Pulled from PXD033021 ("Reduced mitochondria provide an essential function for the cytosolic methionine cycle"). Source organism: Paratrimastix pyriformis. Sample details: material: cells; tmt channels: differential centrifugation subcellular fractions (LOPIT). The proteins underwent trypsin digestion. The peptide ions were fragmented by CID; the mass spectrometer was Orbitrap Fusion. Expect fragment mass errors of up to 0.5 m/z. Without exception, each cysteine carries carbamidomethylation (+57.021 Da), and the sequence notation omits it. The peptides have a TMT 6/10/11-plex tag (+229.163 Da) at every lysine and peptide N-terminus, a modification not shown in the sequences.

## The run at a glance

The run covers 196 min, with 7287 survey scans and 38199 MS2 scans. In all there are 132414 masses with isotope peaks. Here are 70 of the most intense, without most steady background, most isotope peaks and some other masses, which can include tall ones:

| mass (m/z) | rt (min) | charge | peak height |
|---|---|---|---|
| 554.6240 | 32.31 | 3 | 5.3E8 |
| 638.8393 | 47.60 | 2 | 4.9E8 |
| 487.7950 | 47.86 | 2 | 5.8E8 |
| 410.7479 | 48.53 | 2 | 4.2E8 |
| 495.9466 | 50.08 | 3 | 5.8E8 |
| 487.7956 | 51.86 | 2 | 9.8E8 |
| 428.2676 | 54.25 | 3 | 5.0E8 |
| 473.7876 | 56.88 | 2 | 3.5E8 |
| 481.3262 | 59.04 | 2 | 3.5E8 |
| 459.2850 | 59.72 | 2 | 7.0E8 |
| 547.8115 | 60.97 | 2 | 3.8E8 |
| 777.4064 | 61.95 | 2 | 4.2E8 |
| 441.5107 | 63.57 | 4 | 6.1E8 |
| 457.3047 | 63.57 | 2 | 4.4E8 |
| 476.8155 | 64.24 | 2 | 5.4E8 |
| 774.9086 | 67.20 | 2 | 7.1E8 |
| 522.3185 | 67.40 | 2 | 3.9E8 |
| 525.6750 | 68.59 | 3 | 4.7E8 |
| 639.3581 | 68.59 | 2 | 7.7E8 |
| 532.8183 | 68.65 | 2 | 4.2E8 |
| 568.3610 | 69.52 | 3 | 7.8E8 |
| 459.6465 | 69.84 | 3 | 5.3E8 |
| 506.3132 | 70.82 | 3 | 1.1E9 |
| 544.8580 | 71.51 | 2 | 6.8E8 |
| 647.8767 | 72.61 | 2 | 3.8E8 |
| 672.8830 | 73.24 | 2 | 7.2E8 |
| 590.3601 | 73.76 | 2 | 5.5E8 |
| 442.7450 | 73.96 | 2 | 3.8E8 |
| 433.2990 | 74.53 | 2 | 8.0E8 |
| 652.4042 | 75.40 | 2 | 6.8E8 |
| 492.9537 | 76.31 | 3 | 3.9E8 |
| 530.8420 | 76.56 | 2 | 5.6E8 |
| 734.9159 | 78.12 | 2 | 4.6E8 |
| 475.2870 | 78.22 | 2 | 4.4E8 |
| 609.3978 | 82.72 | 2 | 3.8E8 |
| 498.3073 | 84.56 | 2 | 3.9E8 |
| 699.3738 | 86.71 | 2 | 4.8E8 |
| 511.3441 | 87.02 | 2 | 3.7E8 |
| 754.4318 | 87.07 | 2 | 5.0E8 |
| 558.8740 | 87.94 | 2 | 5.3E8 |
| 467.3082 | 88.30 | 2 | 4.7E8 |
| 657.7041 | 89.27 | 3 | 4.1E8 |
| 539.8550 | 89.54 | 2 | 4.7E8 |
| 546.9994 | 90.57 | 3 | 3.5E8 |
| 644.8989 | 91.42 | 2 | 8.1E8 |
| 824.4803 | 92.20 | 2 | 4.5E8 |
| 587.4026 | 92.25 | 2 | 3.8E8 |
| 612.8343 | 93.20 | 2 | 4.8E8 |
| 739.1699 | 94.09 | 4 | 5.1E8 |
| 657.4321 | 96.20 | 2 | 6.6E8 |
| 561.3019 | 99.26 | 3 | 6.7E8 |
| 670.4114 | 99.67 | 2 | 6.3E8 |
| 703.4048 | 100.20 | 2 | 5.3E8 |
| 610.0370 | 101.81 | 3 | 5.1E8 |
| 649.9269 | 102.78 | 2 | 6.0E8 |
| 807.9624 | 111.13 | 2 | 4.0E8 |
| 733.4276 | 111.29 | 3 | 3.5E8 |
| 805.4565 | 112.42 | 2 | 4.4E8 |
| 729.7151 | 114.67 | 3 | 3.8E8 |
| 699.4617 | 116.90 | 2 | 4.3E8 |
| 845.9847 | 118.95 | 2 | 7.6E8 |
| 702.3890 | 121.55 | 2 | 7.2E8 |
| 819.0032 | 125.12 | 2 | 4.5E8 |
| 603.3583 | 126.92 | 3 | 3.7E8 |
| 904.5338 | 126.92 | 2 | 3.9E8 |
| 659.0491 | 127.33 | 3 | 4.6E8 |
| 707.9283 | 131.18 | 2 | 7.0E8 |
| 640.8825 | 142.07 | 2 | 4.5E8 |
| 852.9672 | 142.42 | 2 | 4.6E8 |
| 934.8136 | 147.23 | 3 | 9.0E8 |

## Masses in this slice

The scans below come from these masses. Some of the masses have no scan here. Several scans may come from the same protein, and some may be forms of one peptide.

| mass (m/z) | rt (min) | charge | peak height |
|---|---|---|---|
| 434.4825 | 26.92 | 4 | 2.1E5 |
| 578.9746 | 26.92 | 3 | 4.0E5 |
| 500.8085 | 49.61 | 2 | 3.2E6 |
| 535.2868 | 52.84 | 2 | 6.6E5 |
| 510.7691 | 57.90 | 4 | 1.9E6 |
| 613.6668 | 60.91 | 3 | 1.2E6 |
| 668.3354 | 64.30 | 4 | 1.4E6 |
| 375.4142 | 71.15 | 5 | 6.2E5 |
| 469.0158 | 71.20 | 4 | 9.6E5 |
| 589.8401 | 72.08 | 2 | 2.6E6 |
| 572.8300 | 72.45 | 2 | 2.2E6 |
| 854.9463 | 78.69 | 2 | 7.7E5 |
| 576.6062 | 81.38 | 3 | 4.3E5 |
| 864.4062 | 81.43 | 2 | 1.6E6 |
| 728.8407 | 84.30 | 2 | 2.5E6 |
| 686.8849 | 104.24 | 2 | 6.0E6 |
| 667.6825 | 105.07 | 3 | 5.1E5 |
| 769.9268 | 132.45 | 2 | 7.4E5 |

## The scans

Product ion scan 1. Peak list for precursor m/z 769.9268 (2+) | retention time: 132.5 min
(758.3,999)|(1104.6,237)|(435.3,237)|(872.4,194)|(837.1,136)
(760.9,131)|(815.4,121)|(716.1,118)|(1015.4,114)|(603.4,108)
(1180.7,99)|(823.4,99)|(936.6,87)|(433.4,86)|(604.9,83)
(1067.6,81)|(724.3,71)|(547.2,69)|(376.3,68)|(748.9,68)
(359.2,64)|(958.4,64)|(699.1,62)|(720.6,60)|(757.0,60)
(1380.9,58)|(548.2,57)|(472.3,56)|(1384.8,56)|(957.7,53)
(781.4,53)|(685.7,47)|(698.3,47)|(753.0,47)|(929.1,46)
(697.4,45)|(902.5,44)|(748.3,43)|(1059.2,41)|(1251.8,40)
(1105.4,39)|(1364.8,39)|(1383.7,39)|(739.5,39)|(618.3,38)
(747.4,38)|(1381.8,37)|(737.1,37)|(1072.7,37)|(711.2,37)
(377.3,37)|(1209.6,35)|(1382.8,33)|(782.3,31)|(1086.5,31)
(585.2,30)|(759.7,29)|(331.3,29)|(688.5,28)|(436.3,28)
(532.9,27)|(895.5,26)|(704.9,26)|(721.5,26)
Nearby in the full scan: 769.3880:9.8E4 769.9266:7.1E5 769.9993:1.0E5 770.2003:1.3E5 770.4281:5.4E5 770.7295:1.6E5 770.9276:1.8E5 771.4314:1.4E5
Candidate: ELMIVSSDFLR, firm, 99%
Protein: Histidine phosphatase family protein (PAPYR_1377, A0ABQ8USS7)
Ions assigned: 331.3: a1+; 359.2: b1+; 435.3: y3+; 436.3: y3+ M+1; 472.3: b2+; 603.4: b3+; 688.5: a4+; 698.3: b4-H2O+; 760.9: parent-H2O++; 815.4: b5+; 823.4: y7+; 902.5: b6+; 936.6: y8+; 1067.6: y9+; 1104.6: b8+; 1180.7: y10+; 1251.8: b9+; 1364.8: b10+

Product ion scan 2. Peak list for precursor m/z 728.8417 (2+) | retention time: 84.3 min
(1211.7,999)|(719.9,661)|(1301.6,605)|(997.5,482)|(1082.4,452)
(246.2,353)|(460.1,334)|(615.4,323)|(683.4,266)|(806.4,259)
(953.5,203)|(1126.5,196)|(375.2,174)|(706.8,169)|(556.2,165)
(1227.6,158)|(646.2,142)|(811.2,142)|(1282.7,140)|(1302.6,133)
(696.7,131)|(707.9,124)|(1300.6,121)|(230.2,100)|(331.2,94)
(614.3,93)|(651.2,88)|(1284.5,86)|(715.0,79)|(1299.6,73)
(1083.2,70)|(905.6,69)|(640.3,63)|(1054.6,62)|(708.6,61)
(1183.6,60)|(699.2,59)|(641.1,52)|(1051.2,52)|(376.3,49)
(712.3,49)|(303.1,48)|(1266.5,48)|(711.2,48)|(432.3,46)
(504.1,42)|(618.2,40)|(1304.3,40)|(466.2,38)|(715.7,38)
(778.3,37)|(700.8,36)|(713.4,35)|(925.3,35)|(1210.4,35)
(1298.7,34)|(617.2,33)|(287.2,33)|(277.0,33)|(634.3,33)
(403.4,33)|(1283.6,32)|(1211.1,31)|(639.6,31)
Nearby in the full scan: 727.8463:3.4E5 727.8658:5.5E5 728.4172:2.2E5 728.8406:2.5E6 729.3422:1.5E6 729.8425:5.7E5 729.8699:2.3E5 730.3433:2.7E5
Candidate: TEWCFEEAR, firm, 99%
Protein: Uncharacterized protein (PAPYR_3244, A0ABQ8UN42)
Ions assigned: 246.2: y2+; 303.1: a1+; 331.2: b1+; 375.2: y3+; 376.3: y3+ M+1; 432.3: a2+; 460.1: b2+; 618.2: a3+; 634.3: y5-NH3+; 646.2: b3+; 651.2: y5+; 719.9: parent-H2O++; 806.4: b4+; 811.2: y6+; 953.5: b5+; 997.5: y7+; 1054.6: a6+; 1082.4: b6+; 1126.5: y8+; 1183.6: a7+; 1211.7: b7+; 1282.7: b8+; 1283.6: b8+ M+1

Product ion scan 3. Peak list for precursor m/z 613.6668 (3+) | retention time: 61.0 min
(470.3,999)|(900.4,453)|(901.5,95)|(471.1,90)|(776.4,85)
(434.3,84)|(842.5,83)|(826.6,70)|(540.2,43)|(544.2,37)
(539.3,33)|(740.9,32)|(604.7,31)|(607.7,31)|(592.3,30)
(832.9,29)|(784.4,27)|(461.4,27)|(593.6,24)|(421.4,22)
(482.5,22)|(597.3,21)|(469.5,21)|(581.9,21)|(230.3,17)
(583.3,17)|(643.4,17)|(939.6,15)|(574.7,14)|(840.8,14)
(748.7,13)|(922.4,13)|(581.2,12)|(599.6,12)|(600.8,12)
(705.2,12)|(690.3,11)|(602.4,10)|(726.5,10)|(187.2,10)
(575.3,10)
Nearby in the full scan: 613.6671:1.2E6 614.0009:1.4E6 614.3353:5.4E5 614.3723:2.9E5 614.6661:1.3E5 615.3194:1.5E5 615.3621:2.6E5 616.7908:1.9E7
Candidate: LGRPGNDPCVGGAAIR, firm, 99%
Protein: Uncharacterized protein (PAPYR_3244, A0ABQ8UN42)
Ions assigned: 470.3: b7++; 539.3: b3-NH3+; 544.2: y6+; 607.7: parent-H2O+++; 740.9: b13++; 776.4: b14++; 832.9: b15++; 900.4: y9+; 901.5: y9+ M+1

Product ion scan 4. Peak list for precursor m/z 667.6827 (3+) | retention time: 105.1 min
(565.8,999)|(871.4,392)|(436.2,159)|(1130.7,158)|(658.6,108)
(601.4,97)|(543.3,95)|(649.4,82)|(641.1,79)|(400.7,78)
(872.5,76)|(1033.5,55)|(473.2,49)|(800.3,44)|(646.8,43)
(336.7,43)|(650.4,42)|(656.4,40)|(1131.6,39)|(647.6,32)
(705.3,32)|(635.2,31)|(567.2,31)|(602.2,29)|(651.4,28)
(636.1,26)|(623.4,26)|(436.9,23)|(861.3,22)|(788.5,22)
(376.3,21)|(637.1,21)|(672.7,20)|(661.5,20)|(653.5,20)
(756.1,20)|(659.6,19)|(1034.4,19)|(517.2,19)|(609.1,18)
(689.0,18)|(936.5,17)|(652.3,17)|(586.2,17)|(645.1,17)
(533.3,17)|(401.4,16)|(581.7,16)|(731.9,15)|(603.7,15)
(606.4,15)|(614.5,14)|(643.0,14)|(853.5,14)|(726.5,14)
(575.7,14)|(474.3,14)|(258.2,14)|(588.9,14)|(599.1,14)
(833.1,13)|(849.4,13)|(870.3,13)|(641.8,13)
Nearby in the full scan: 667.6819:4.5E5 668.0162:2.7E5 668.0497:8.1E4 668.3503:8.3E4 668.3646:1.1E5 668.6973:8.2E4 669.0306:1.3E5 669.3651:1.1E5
Candidate: EALEQAPPPVCELYR, good, 90%
Protein: Uncharacterized protein (PAPYR_3244, A0ABQ8UN42)
Ions assigned: 436.2: b6++; 543.3: b3+; 565.8: y9++; 601.4: y10++; 656.4: y11-H2O++; 800.3: b5+; 871.4: b6+; 872.5: b6+ M+1; 936.5: y7+; 1033.5: y8+; 1034.4: y8+ M+1; 1130.7: y9+; 1131.6: y9+ M+1

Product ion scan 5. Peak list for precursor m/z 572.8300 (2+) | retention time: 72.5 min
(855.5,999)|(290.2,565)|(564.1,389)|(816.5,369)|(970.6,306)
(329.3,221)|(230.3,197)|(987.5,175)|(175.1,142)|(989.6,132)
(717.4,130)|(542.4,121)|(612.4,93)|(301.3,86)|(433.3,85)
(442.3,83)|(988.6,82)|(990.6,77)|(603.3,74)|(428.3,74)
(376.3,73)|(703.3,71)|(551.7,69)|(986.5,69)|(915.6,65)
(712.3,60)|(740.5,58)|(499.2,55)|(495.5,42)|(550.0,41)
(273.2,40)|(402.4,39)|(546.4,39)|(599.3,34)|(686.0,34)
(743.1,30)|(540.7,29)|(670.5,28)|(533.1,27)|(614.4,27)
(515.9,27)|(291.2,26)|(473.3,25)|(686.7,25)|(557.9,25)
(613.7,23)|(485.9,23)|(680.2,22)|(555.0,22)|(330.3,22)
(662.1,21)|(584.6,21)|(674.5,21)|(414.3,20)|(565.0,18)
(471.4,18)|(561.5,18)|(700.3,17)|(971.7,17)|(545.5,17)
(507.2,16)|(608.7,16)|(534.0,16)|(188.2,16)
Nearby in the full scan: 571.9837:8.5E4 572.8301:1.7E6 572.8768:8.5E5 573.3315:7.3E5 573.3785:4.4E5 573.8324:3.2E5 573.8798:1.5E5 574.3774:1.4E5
Candidate: VIGLQDDR, firm, 99%
Protein: Nucleolar protein of 40 kDa (PAPYR_7831, A0ABQ8UBZ8)
Ions assigned: 175.1: y1+; 273.2: y2-NH3+; 290.2: y2+; 301.3: a1+; 329.3: b1+; 414.3: a2+; 442.3: b2+; 471.4: a3+; 564.1: parent-H2O++; 612.4: b4+; 703.3: y6+; 740.5: b5+; 816.5: y7+; 855.5: b6+; 970.6: b7+; 971.7: b7+ M+1

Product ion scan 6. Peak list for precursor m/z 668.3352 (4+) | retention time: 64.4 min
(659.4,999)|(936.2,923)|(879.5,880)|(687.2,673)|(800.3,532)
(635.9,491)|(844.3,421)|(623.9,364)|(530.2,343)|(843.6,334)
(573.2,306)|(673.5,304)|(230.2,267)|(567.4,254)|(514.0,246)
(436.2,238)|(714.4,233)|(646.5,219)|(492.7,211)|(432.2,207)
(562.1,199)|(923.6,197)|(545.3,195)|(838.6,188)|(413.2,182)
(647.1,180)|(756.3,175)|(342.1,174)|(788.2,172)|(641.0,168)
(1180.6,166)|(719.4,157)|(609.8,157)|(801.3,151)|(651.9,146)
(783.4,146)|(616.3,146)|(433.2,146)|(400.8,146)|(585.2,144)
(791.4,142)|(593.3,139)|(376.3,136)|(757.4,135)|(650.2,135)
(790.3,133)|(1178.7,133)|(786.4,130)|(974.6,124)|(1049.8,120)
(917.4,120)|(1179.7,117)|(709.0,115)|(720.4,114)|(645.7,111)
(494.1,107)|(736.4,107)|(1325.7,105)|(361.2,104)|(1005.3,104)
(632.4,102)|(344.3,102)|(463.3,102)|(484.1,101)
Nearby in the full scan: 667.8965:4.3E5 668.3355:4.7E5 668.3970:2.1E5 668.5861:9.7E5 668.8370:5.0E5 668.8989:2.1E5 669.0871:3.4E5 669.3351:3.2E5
Candidate: GGADEEEAKPEDAIINHTCR, firm, 99%
Protein: Nucleolar protein of 40 kDa (PAPYR_7831, A0ABQ8UBZ8)
Ions assigned: 344.3: y5++ or b2+; 400.8: y6++; 436.2: y3+; 492.7: y8++; 530.2: b4+; 573.2: y4+; 659.4: b5+; 673.5: b9++; 687.2: y5+; 786.4: b11++; 788.2: b6+; 800.3: y6+; 801.3: y6+ M+1; 844.3: b12++; 879.5: b13++; 917.4: b7+; 936.2: b14++; 1325.7: y11+

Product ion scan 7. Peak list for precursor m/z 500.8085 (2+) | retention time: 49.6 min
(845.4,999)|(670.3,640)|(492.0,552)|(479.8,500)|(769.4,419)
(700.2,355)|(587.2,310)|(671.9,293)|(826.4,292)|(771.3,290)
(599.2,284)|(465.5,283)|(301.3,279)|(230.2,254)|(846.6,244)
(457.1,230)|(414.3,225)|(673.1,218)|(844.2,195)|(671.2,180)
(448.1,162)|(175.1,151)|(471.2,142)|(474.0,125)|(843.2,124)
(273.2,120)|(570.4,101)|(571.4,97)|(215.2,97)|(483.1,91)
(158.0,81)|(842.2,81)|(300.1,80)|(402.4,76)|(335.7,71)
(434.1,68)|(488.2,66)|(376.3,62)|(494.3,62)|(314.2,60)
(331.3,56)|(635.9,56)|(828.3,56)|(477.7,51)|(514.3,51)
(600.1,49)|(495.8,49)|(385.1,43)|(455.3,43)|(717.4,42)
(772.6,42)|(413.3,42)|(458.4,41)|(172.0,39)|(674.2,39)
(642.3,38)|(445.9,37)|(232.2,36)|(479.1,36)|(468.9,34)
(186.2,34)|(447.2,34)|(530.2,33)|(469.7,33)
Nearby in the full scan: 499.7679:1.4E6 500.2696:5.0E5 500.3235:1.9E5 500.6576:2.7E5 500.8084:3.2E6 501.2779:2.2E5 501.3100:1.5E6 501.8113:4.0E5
Candidate: ALGQAVGR, firm, 99%
Protein: Uncharacterized protein (PAPYR_3244, A0ABQ8UN42)
Ions assigned: 158.0: y1-NH3+; 175.1: y1+; 232.2: y2+; 273.2: a1+; 301.3: b1+; 331.3: y3+; 385.1: y4-NH3+; 414.3: b2+; 471.2: b3+; 492.0: parent-H2O++; 530.2: y5+; 587.2: y6+; 599.2: b4+; 600.1: b4+ M+1; 642.3: a5+; 670.3: b5+; 671.2: b5+ M+1; 700.2: y7+; 769.4: b6+; 826.4: b7+

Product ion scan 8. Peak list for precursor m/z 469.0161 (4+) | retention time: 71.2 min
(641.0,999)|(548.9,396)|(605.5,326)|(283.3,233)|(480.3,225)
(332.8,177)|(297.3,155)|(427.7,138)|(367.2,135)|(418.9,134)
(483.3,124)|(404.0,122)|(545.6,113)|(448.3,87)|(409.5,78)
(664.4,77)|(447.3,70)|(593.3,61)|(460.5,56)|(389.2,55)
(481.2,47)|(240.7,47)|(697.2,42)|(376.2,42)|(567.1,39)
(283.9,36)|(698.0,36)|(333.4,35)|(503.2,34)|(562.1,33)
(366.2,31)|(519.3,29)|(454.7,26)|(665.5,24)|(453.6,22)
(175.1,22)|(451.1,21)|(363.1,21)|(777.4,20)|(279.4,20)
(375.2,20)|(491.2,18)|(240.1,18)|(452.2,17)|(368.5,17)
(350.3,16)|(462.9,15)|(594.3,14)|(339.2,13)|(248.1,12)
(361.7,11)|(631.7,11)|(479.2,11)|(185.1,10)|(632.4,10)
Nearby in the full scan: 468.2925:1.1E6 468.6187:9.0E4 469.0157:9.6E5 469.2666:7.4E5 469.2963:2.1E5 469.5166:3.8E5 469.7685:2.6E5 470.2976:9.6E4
Candidate: HLIALMEHAARPER, firm, 99%
Protein: Uncharacterized protein (PAPYR_10865, A0ABQ8UAN3)
Ions assigned: 175.1: y1+; 240.7: b2++; 297.3: b3++; 332.8: b4++; 367.2: b1+; 389.2: b5++; 404.0: y10+++; 418.9: y7++; 427.7: y11+++; 480.3: b2+; 481.2: b2+ M+1; 483.3: y8++; 519.3: b7++; 548.9: y9++; 593.3: b3+; 594.3: b3+ M+1; 605.5: y10++; 641.0: y11++; 664.4: b4+; 665.5: b4+ M+1; 777.4: b5+

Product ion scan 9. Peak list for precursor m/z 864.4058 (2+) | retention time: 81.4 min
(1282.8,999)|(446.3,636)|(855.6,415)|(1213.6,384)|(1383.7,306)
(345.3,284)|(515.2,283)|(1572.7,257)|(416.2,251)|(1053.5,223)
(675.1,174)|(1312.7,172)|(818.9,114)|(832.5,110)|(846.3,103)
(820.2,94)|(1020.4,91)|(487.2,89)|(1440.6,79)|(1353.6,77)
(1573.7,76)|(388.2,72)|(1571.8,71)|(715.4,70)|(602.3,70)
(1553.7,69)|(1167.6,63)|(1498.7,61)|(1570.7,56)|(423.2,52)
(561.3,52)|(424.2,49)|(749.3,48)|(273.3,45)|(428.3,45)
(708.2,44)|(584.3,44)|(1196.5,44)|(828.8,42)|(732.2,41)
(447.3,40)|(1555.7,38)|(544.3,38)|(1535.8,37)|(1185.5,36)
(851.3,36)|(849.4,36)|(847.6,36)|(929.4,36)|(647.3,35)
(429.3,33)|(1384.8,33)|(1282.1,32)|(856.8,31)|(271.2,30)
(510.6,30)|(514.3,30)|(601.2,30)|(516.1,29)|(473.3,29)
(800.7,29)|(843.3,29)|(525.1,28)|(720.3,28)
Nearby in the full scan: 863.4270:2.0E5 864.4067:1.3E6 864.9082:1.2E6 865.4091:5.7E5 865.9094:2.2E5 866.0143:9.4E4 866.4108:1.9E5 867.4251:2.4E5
Candidate: DAVCGQCFDASLR, firm, 99%
Protein: Uncharacterized protein (PAPYR_3244, A0ABQ8UN42)
Ions assigned: 271.2: y2-NH3+; 345.3: b1+; 388.2: a2+; 416.2: b2+; 428.3: y4-H2O+; 446.3: y4+; 447.3: y4+ M+1; 487.2: a3+; 515.2: b3+; 516.1: b3+ M+1; 544.3: y5-NH3+; 561.3: y5+; 647.3: a4+; 675.1: b4+; 732.2: b5+; 832.5: a6+; 843.3: b6-NH3+; 851.3: y7-NH3+; 855.6: parent-H2O++; 1020.4: b7+; 1053.5: y9+; 1167.6: b8+; 1196.5: y10-NH3+; 1213.6: y10+; 1282.8: b9+; 1312.7: y11+; 1353.6: b10+; 1383.7: y12+; 1384.8: y12+ M+1; 1440.6: b11+; 1535.8: b12-H2O+; 1553.7: b12+

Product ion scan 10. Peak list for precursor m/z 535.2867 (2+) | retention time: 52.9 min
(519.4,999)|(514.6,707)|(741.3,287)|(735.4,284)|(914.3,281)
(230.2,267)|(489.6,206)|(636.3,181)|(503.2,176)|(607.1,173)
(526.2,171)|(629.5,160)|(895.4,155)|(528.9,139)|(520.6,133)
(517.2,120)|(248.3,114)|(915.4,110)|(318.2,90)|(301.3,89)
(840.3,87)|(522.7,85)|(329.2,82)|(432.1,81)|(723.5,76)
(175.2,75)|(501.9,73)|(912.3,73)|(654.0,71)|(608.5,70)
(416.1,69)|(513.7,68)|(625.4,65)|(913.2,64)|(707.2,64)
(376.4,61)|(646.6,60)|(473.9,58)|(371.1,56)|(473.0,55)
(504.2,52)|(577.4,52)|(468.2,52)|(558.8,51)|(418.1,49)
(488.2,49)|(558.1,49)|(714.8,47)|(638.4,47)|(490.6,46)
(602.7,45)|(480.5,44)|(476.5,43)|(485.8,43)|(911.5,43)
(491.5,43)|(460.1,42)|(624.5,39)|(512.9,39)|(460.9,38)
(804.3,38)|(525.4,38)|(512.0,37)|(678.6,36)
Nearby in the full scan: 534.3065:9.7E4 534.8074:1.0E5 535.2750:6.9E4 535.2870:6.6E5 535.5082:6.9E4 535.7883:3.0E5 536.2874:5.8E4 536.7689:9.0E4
Candidate: VSGYVCR, firm, 98%
Protein: Uncharacterized protein (PAPYR_3244, A0ABQ8UN42)
Ions assigned: 175.2: y1+; 301.3: a1+; 318.2: y2-NH3+; 329.2: b1+; 526.2: parent-H2O++; 636.3: b4+; 735.4: b5+; 741.3: y6+; 895.4: b6+

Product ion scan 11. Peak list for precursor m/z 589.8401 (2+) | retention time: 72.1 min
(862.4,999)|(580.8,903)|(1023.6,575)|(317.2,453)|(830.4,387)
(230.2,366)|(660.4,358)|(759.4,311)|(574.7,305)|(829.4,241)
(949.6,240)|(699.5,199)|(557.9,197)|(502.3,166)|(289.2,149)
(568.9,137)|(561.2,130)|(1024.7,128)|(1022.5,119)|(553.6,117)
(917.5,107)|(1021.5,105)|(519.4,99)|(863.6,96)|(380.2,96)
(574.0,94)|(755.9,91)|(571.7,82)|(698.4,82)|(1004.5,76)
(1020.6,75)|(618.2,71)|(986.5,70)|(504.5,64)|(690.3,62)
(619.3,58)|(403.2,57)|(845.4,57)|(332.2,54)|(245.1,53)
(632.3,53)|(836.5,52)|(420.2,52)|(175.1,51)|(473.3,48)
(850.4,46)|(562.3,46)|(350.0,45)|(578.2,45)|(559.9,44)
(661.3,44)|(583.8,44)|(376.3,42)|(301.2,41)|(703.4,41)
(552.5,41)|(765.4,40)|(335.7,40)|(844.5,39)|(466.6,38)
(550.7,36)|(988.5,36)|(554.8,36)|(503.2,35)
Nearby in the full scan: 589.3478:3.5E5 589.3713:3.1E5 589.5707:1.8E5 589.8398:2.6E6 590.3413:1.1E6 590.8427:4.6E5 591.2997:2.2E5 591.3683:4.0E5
Candidate: SPFVVASSR, firm, 99%
Protein: Uncharacterized protein (PAPYR_3244, A0ABQ8UN42)
Ions assigned: 175.1: y1+; 245.1: y2-NH3+; 289.2: a1+; 317.2: b1+; 332.2: y3-NH3+; 403.2: y4-NH3+; 420.2: y4+; 502.3: y5-NH3+; 503.2: y5-NH3+ M+1; 519.4: y5+; 561.2: b3+; 562.3: b3+ M+1; 580.8: parent-H2O++; 632.3: a4+; 660.4: b4+; 661.3: b4+ M+1; 759.4: b5+; 765.4: y7+; 830.4: b6+; 844.5: y8-H2O+; 845.4: y8-NH3+; 862.4: y8+; 863.6: y8+ M+1; 917.5: b7+; 986.5: b8-H2O+; 1004.5: b8+

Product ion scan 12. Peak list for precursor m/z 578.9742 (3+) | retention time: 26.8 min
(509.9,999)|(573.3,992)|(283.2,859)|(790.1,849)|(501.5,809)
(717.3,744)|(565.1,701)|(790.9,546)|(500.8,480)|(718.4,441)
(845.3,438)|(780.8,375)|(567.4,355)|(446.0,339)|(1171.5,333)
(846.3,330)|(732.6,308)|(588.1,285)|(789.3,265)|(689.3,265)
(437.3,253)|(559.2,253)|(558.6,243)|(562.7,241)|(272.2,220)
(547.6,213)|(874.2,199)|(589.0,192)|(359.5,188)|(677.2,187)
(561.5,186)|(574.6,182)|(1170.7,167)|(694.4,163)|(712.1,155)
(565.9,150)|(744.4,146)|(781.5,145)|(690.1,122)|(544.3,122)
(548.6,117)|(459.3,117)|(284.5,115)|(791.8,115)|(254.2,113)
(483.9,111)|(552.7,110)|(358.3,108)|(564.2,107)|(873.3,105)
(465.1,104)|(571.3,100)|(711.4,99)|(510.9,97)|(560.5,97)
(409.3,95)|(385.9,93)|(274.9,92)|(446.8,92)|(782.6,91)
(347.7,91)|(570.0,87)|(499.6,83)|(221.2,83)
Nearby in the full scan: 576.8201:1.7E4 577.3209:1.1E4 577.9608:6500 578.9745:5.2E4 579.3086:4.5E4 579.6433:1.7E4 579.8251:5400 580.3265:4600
Candidate: QTEEQPVEHRPR, firm, 99%
Protein: Nucleolar protein of 40 kDa (PAPYR_7831, A0ABQ8UBZ8)
Ions assigned: 254.2: y2-H2O+; 272.2: y2+; 283.2: y4++; 347.7: y5++; 358.3: b1+; 446.0: y7++; 459.3: b2+; 509.9: y8++; 565.1: y4+; 565.9: y4+ M+1; 571.3: b3-NH3+; 573.3: parent-H2O+++; 574.6: y9++; 588.1: b3+; 677.2: y5-NH3+; 689.3: y11++ or a4+; 694.4: y5+; 717.3: b4+; 718.4: b4+ M+1; 732.6: b10++; 780.8: b11++; 845.3: b5+; 1170.7: b8+

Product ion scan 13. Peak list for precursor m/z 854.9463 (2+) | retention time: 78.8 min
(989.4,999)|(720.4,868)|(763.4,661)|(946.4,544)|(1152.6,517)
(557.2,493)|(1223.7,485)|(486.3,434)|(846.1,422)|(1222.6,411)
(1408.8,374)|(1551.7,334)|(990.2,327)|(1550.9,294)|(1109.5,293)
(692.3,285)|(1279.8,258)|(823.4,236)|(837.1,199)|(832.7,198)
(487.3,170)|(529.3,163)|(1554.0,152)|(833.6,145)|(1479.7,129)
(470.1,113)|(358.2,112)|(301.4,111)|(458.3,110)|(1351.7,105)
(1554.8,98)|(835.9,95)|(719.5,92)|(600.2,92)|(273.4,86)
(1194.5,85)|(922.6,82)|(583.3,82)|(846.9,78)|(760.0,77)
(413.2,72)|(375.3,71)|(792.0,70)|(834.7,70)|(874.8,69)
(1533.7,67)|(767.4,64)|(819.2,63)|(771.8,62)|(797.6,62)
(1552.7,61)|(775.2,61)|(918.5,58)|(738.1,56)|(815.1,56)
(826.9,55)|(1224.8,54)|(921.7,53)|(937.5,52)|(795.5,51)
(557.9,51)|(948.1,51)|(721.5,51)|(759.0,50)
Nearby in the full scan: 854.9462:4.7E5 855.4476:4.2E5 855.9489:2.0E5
Candidate: AGQAYPEYLGPTGR, firm, 99%
Protein: Right handed beta helix domain-containing protein (PAPYR_1680, A0ABQ8UU65)
Ions assigned: 273.4: a1+; 301.4: b1+; 358.2: b2+; 413.2: y4-NH3+; 458.3: a3+; 470.1: y5-NH3+; 486.3: b3+; 529.3: a4+; 557.2: b4+; 583.3: y6-NH3+; 600.2: y6+; 692.3: a5+; 720.4: b5+; 721.5: b5+ M+1; 763.4: y7+; 846.1: parent-H2O++; 918.5: a7+; 946.4: b7+; 989.4: y9+; 990.2: y9+ M+1; 1109.5: b8+; 1152.6: y10+; 1194.5: a9+; 1222.6: b9+; 1223.7: y11+; 1224.8: y11+ M+1; 1279.8: b10+; 1351.7: y12+; 1408.8: y13+

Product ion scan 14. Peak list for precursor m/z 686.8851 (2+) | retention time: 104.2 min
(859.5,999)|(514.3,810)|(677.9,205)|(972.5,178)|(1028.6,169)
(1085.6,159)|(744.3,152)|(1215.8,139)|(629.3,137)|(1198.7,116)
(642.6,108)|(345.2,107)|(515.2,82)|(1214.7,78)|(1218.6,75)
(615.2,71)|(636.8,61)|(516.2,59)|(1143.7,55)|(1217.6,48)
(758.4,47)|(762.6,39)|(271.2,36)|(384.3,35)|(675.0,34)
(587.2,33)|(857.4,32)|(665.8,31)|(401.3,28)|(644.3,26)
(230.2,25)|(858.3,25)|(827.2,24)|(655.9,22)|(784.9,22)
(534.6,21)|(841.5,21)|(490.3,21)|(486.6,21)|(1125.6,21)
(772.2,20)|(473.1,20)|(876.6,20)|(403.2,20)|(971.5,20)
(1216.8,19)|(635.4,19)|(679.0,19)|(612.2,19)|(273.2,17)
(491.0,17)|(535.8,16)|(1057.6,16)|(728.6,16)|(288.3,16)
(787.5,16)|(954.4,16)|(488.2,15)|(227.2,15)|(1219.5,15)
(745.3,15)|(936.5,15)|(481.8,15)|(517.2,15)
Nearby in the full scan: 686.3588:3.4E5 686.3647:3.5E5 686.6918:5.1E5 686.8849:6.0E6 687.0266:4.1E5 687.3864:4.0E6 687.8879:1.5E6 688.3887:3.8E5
Candidate: DGNVEDILLR, firm, 99%
Protein: Nucleolar protein of 40 kDa (PAPYR_7831, A0ABQ8UBZ8)
Ions assigned: 271.2: y2-NH3+; 345.2: b1+; 401.3: y3+; 514.3: y4+; 515.2: y4+ M+1; 587.2: a4+; 615.2: b4+; 629.3: y5+; 677.9: parent-H2O++; 744.3: b5+; 745.3: b5+ M+1; 758.4: y6+; 841.5: b6-H2O+; 857.4: y7+; 859.5: b6+; 972.5: b7+; 1028.6: y9+; 1085.6: b8+; 1198.7: b9+

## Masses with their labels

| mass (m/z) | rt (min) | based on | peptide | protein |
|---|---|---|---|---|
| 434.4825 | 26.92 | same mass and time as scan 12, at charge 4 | QTEEQPVEHRPR | Nucleolar protein of 40 kDa (A0ABQ8UBZ8) |
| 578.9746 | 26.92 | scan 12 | QTEEQPVEHRPR | Nucleolar protein of 40 kDa (A0ABQ8UBZ8) |
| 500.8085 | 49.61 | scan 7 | ALGQAVGR | Uncharacterized protein (A0ABQ8UN42) |
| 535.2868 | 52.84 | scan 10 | VSGYVCR | Uncharacterized protein (A0ABQ8UN42) |
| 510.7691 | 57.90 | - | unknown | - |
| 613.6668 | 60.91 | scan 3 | LGRPGNDPCVGGAAIR | Uncharacterized protein (A0ABQ8UN42) |
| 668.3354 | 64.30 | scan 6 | GGADEEEAKPEDAIINHTCR | Nucleolar protein of 40 kDa (A0ABQ8UBZ8) |
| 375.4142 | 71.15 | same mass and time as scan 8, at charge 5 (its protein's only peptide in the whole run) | HLIALMEHAARPER | Uncharacterized protein (A0ABQ8UAN3) (rests on one peptide) |
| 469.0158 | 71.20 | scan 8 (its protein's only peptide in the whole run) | HLIALMEHAARPER | Uncharacterized protein (A0ABQ8UAN3) (rests on one peptide) |
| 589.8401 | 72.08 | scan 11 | SPFVVASSR | Uncharacterized protein (A0ABQ8UN42) |
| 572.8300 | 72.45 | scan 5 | VIGLQDDR | Nucleolar protein of 40 kDa (A0ABQ8UBZ8) |
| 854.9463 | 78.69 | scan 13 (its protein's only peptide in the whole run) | AGQAYPEYLGPTGR | Right handed beta helix domain-containing protein (A0ABQ8UU65) (rests on one peptide) |
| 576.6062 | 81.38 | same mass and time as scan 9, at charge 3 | DAVCGQCFDASLR | Uncharacterized protein (A0ABQ8UN42) |
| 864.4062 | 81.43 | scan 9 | DAVCGQCFDASLR | Uncharacterized protein (A0ABQ8UN42) |
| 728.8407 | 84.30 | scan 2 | TEWCFEEAR | Uncharacterized protein (A0ABQ8UN42) |
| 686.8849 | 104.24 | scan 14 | DGNVEDILLR | Nucleolar protein of 40 kDa (A0ABQ8UBZ8) |
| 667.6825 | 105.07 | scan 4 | EALEQAPPPVCELYR | Uncharacterized protein (A0ABQ8UN42) |
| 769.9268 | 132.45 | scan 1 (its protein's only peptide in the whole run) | ELMIVSSDFLR | Histidine phosphatase family protein (A0ABQ8USS7) (rests on one peptide) |

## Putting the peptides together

- Scans 2, 3, 4, 7, 9, 10 and 11: 7 peptides of Uncharacterized protein (PAPYR_3244, A0ABQ8UN42). These scans cover residues 95-103, 135-143, 163-175, 839-853, 894-900, 1040-1047 and 1077-1092 of its 1155 residues.
- Scans 5, 6, 12 and 14: 4 peptides of Nucleolar protein of 40 kDa (PAPYR_7831, A0ABQ8UBZ8). These scans cover residues 92-99, 128-147, 482-493 and 504-513 of its 618 residues.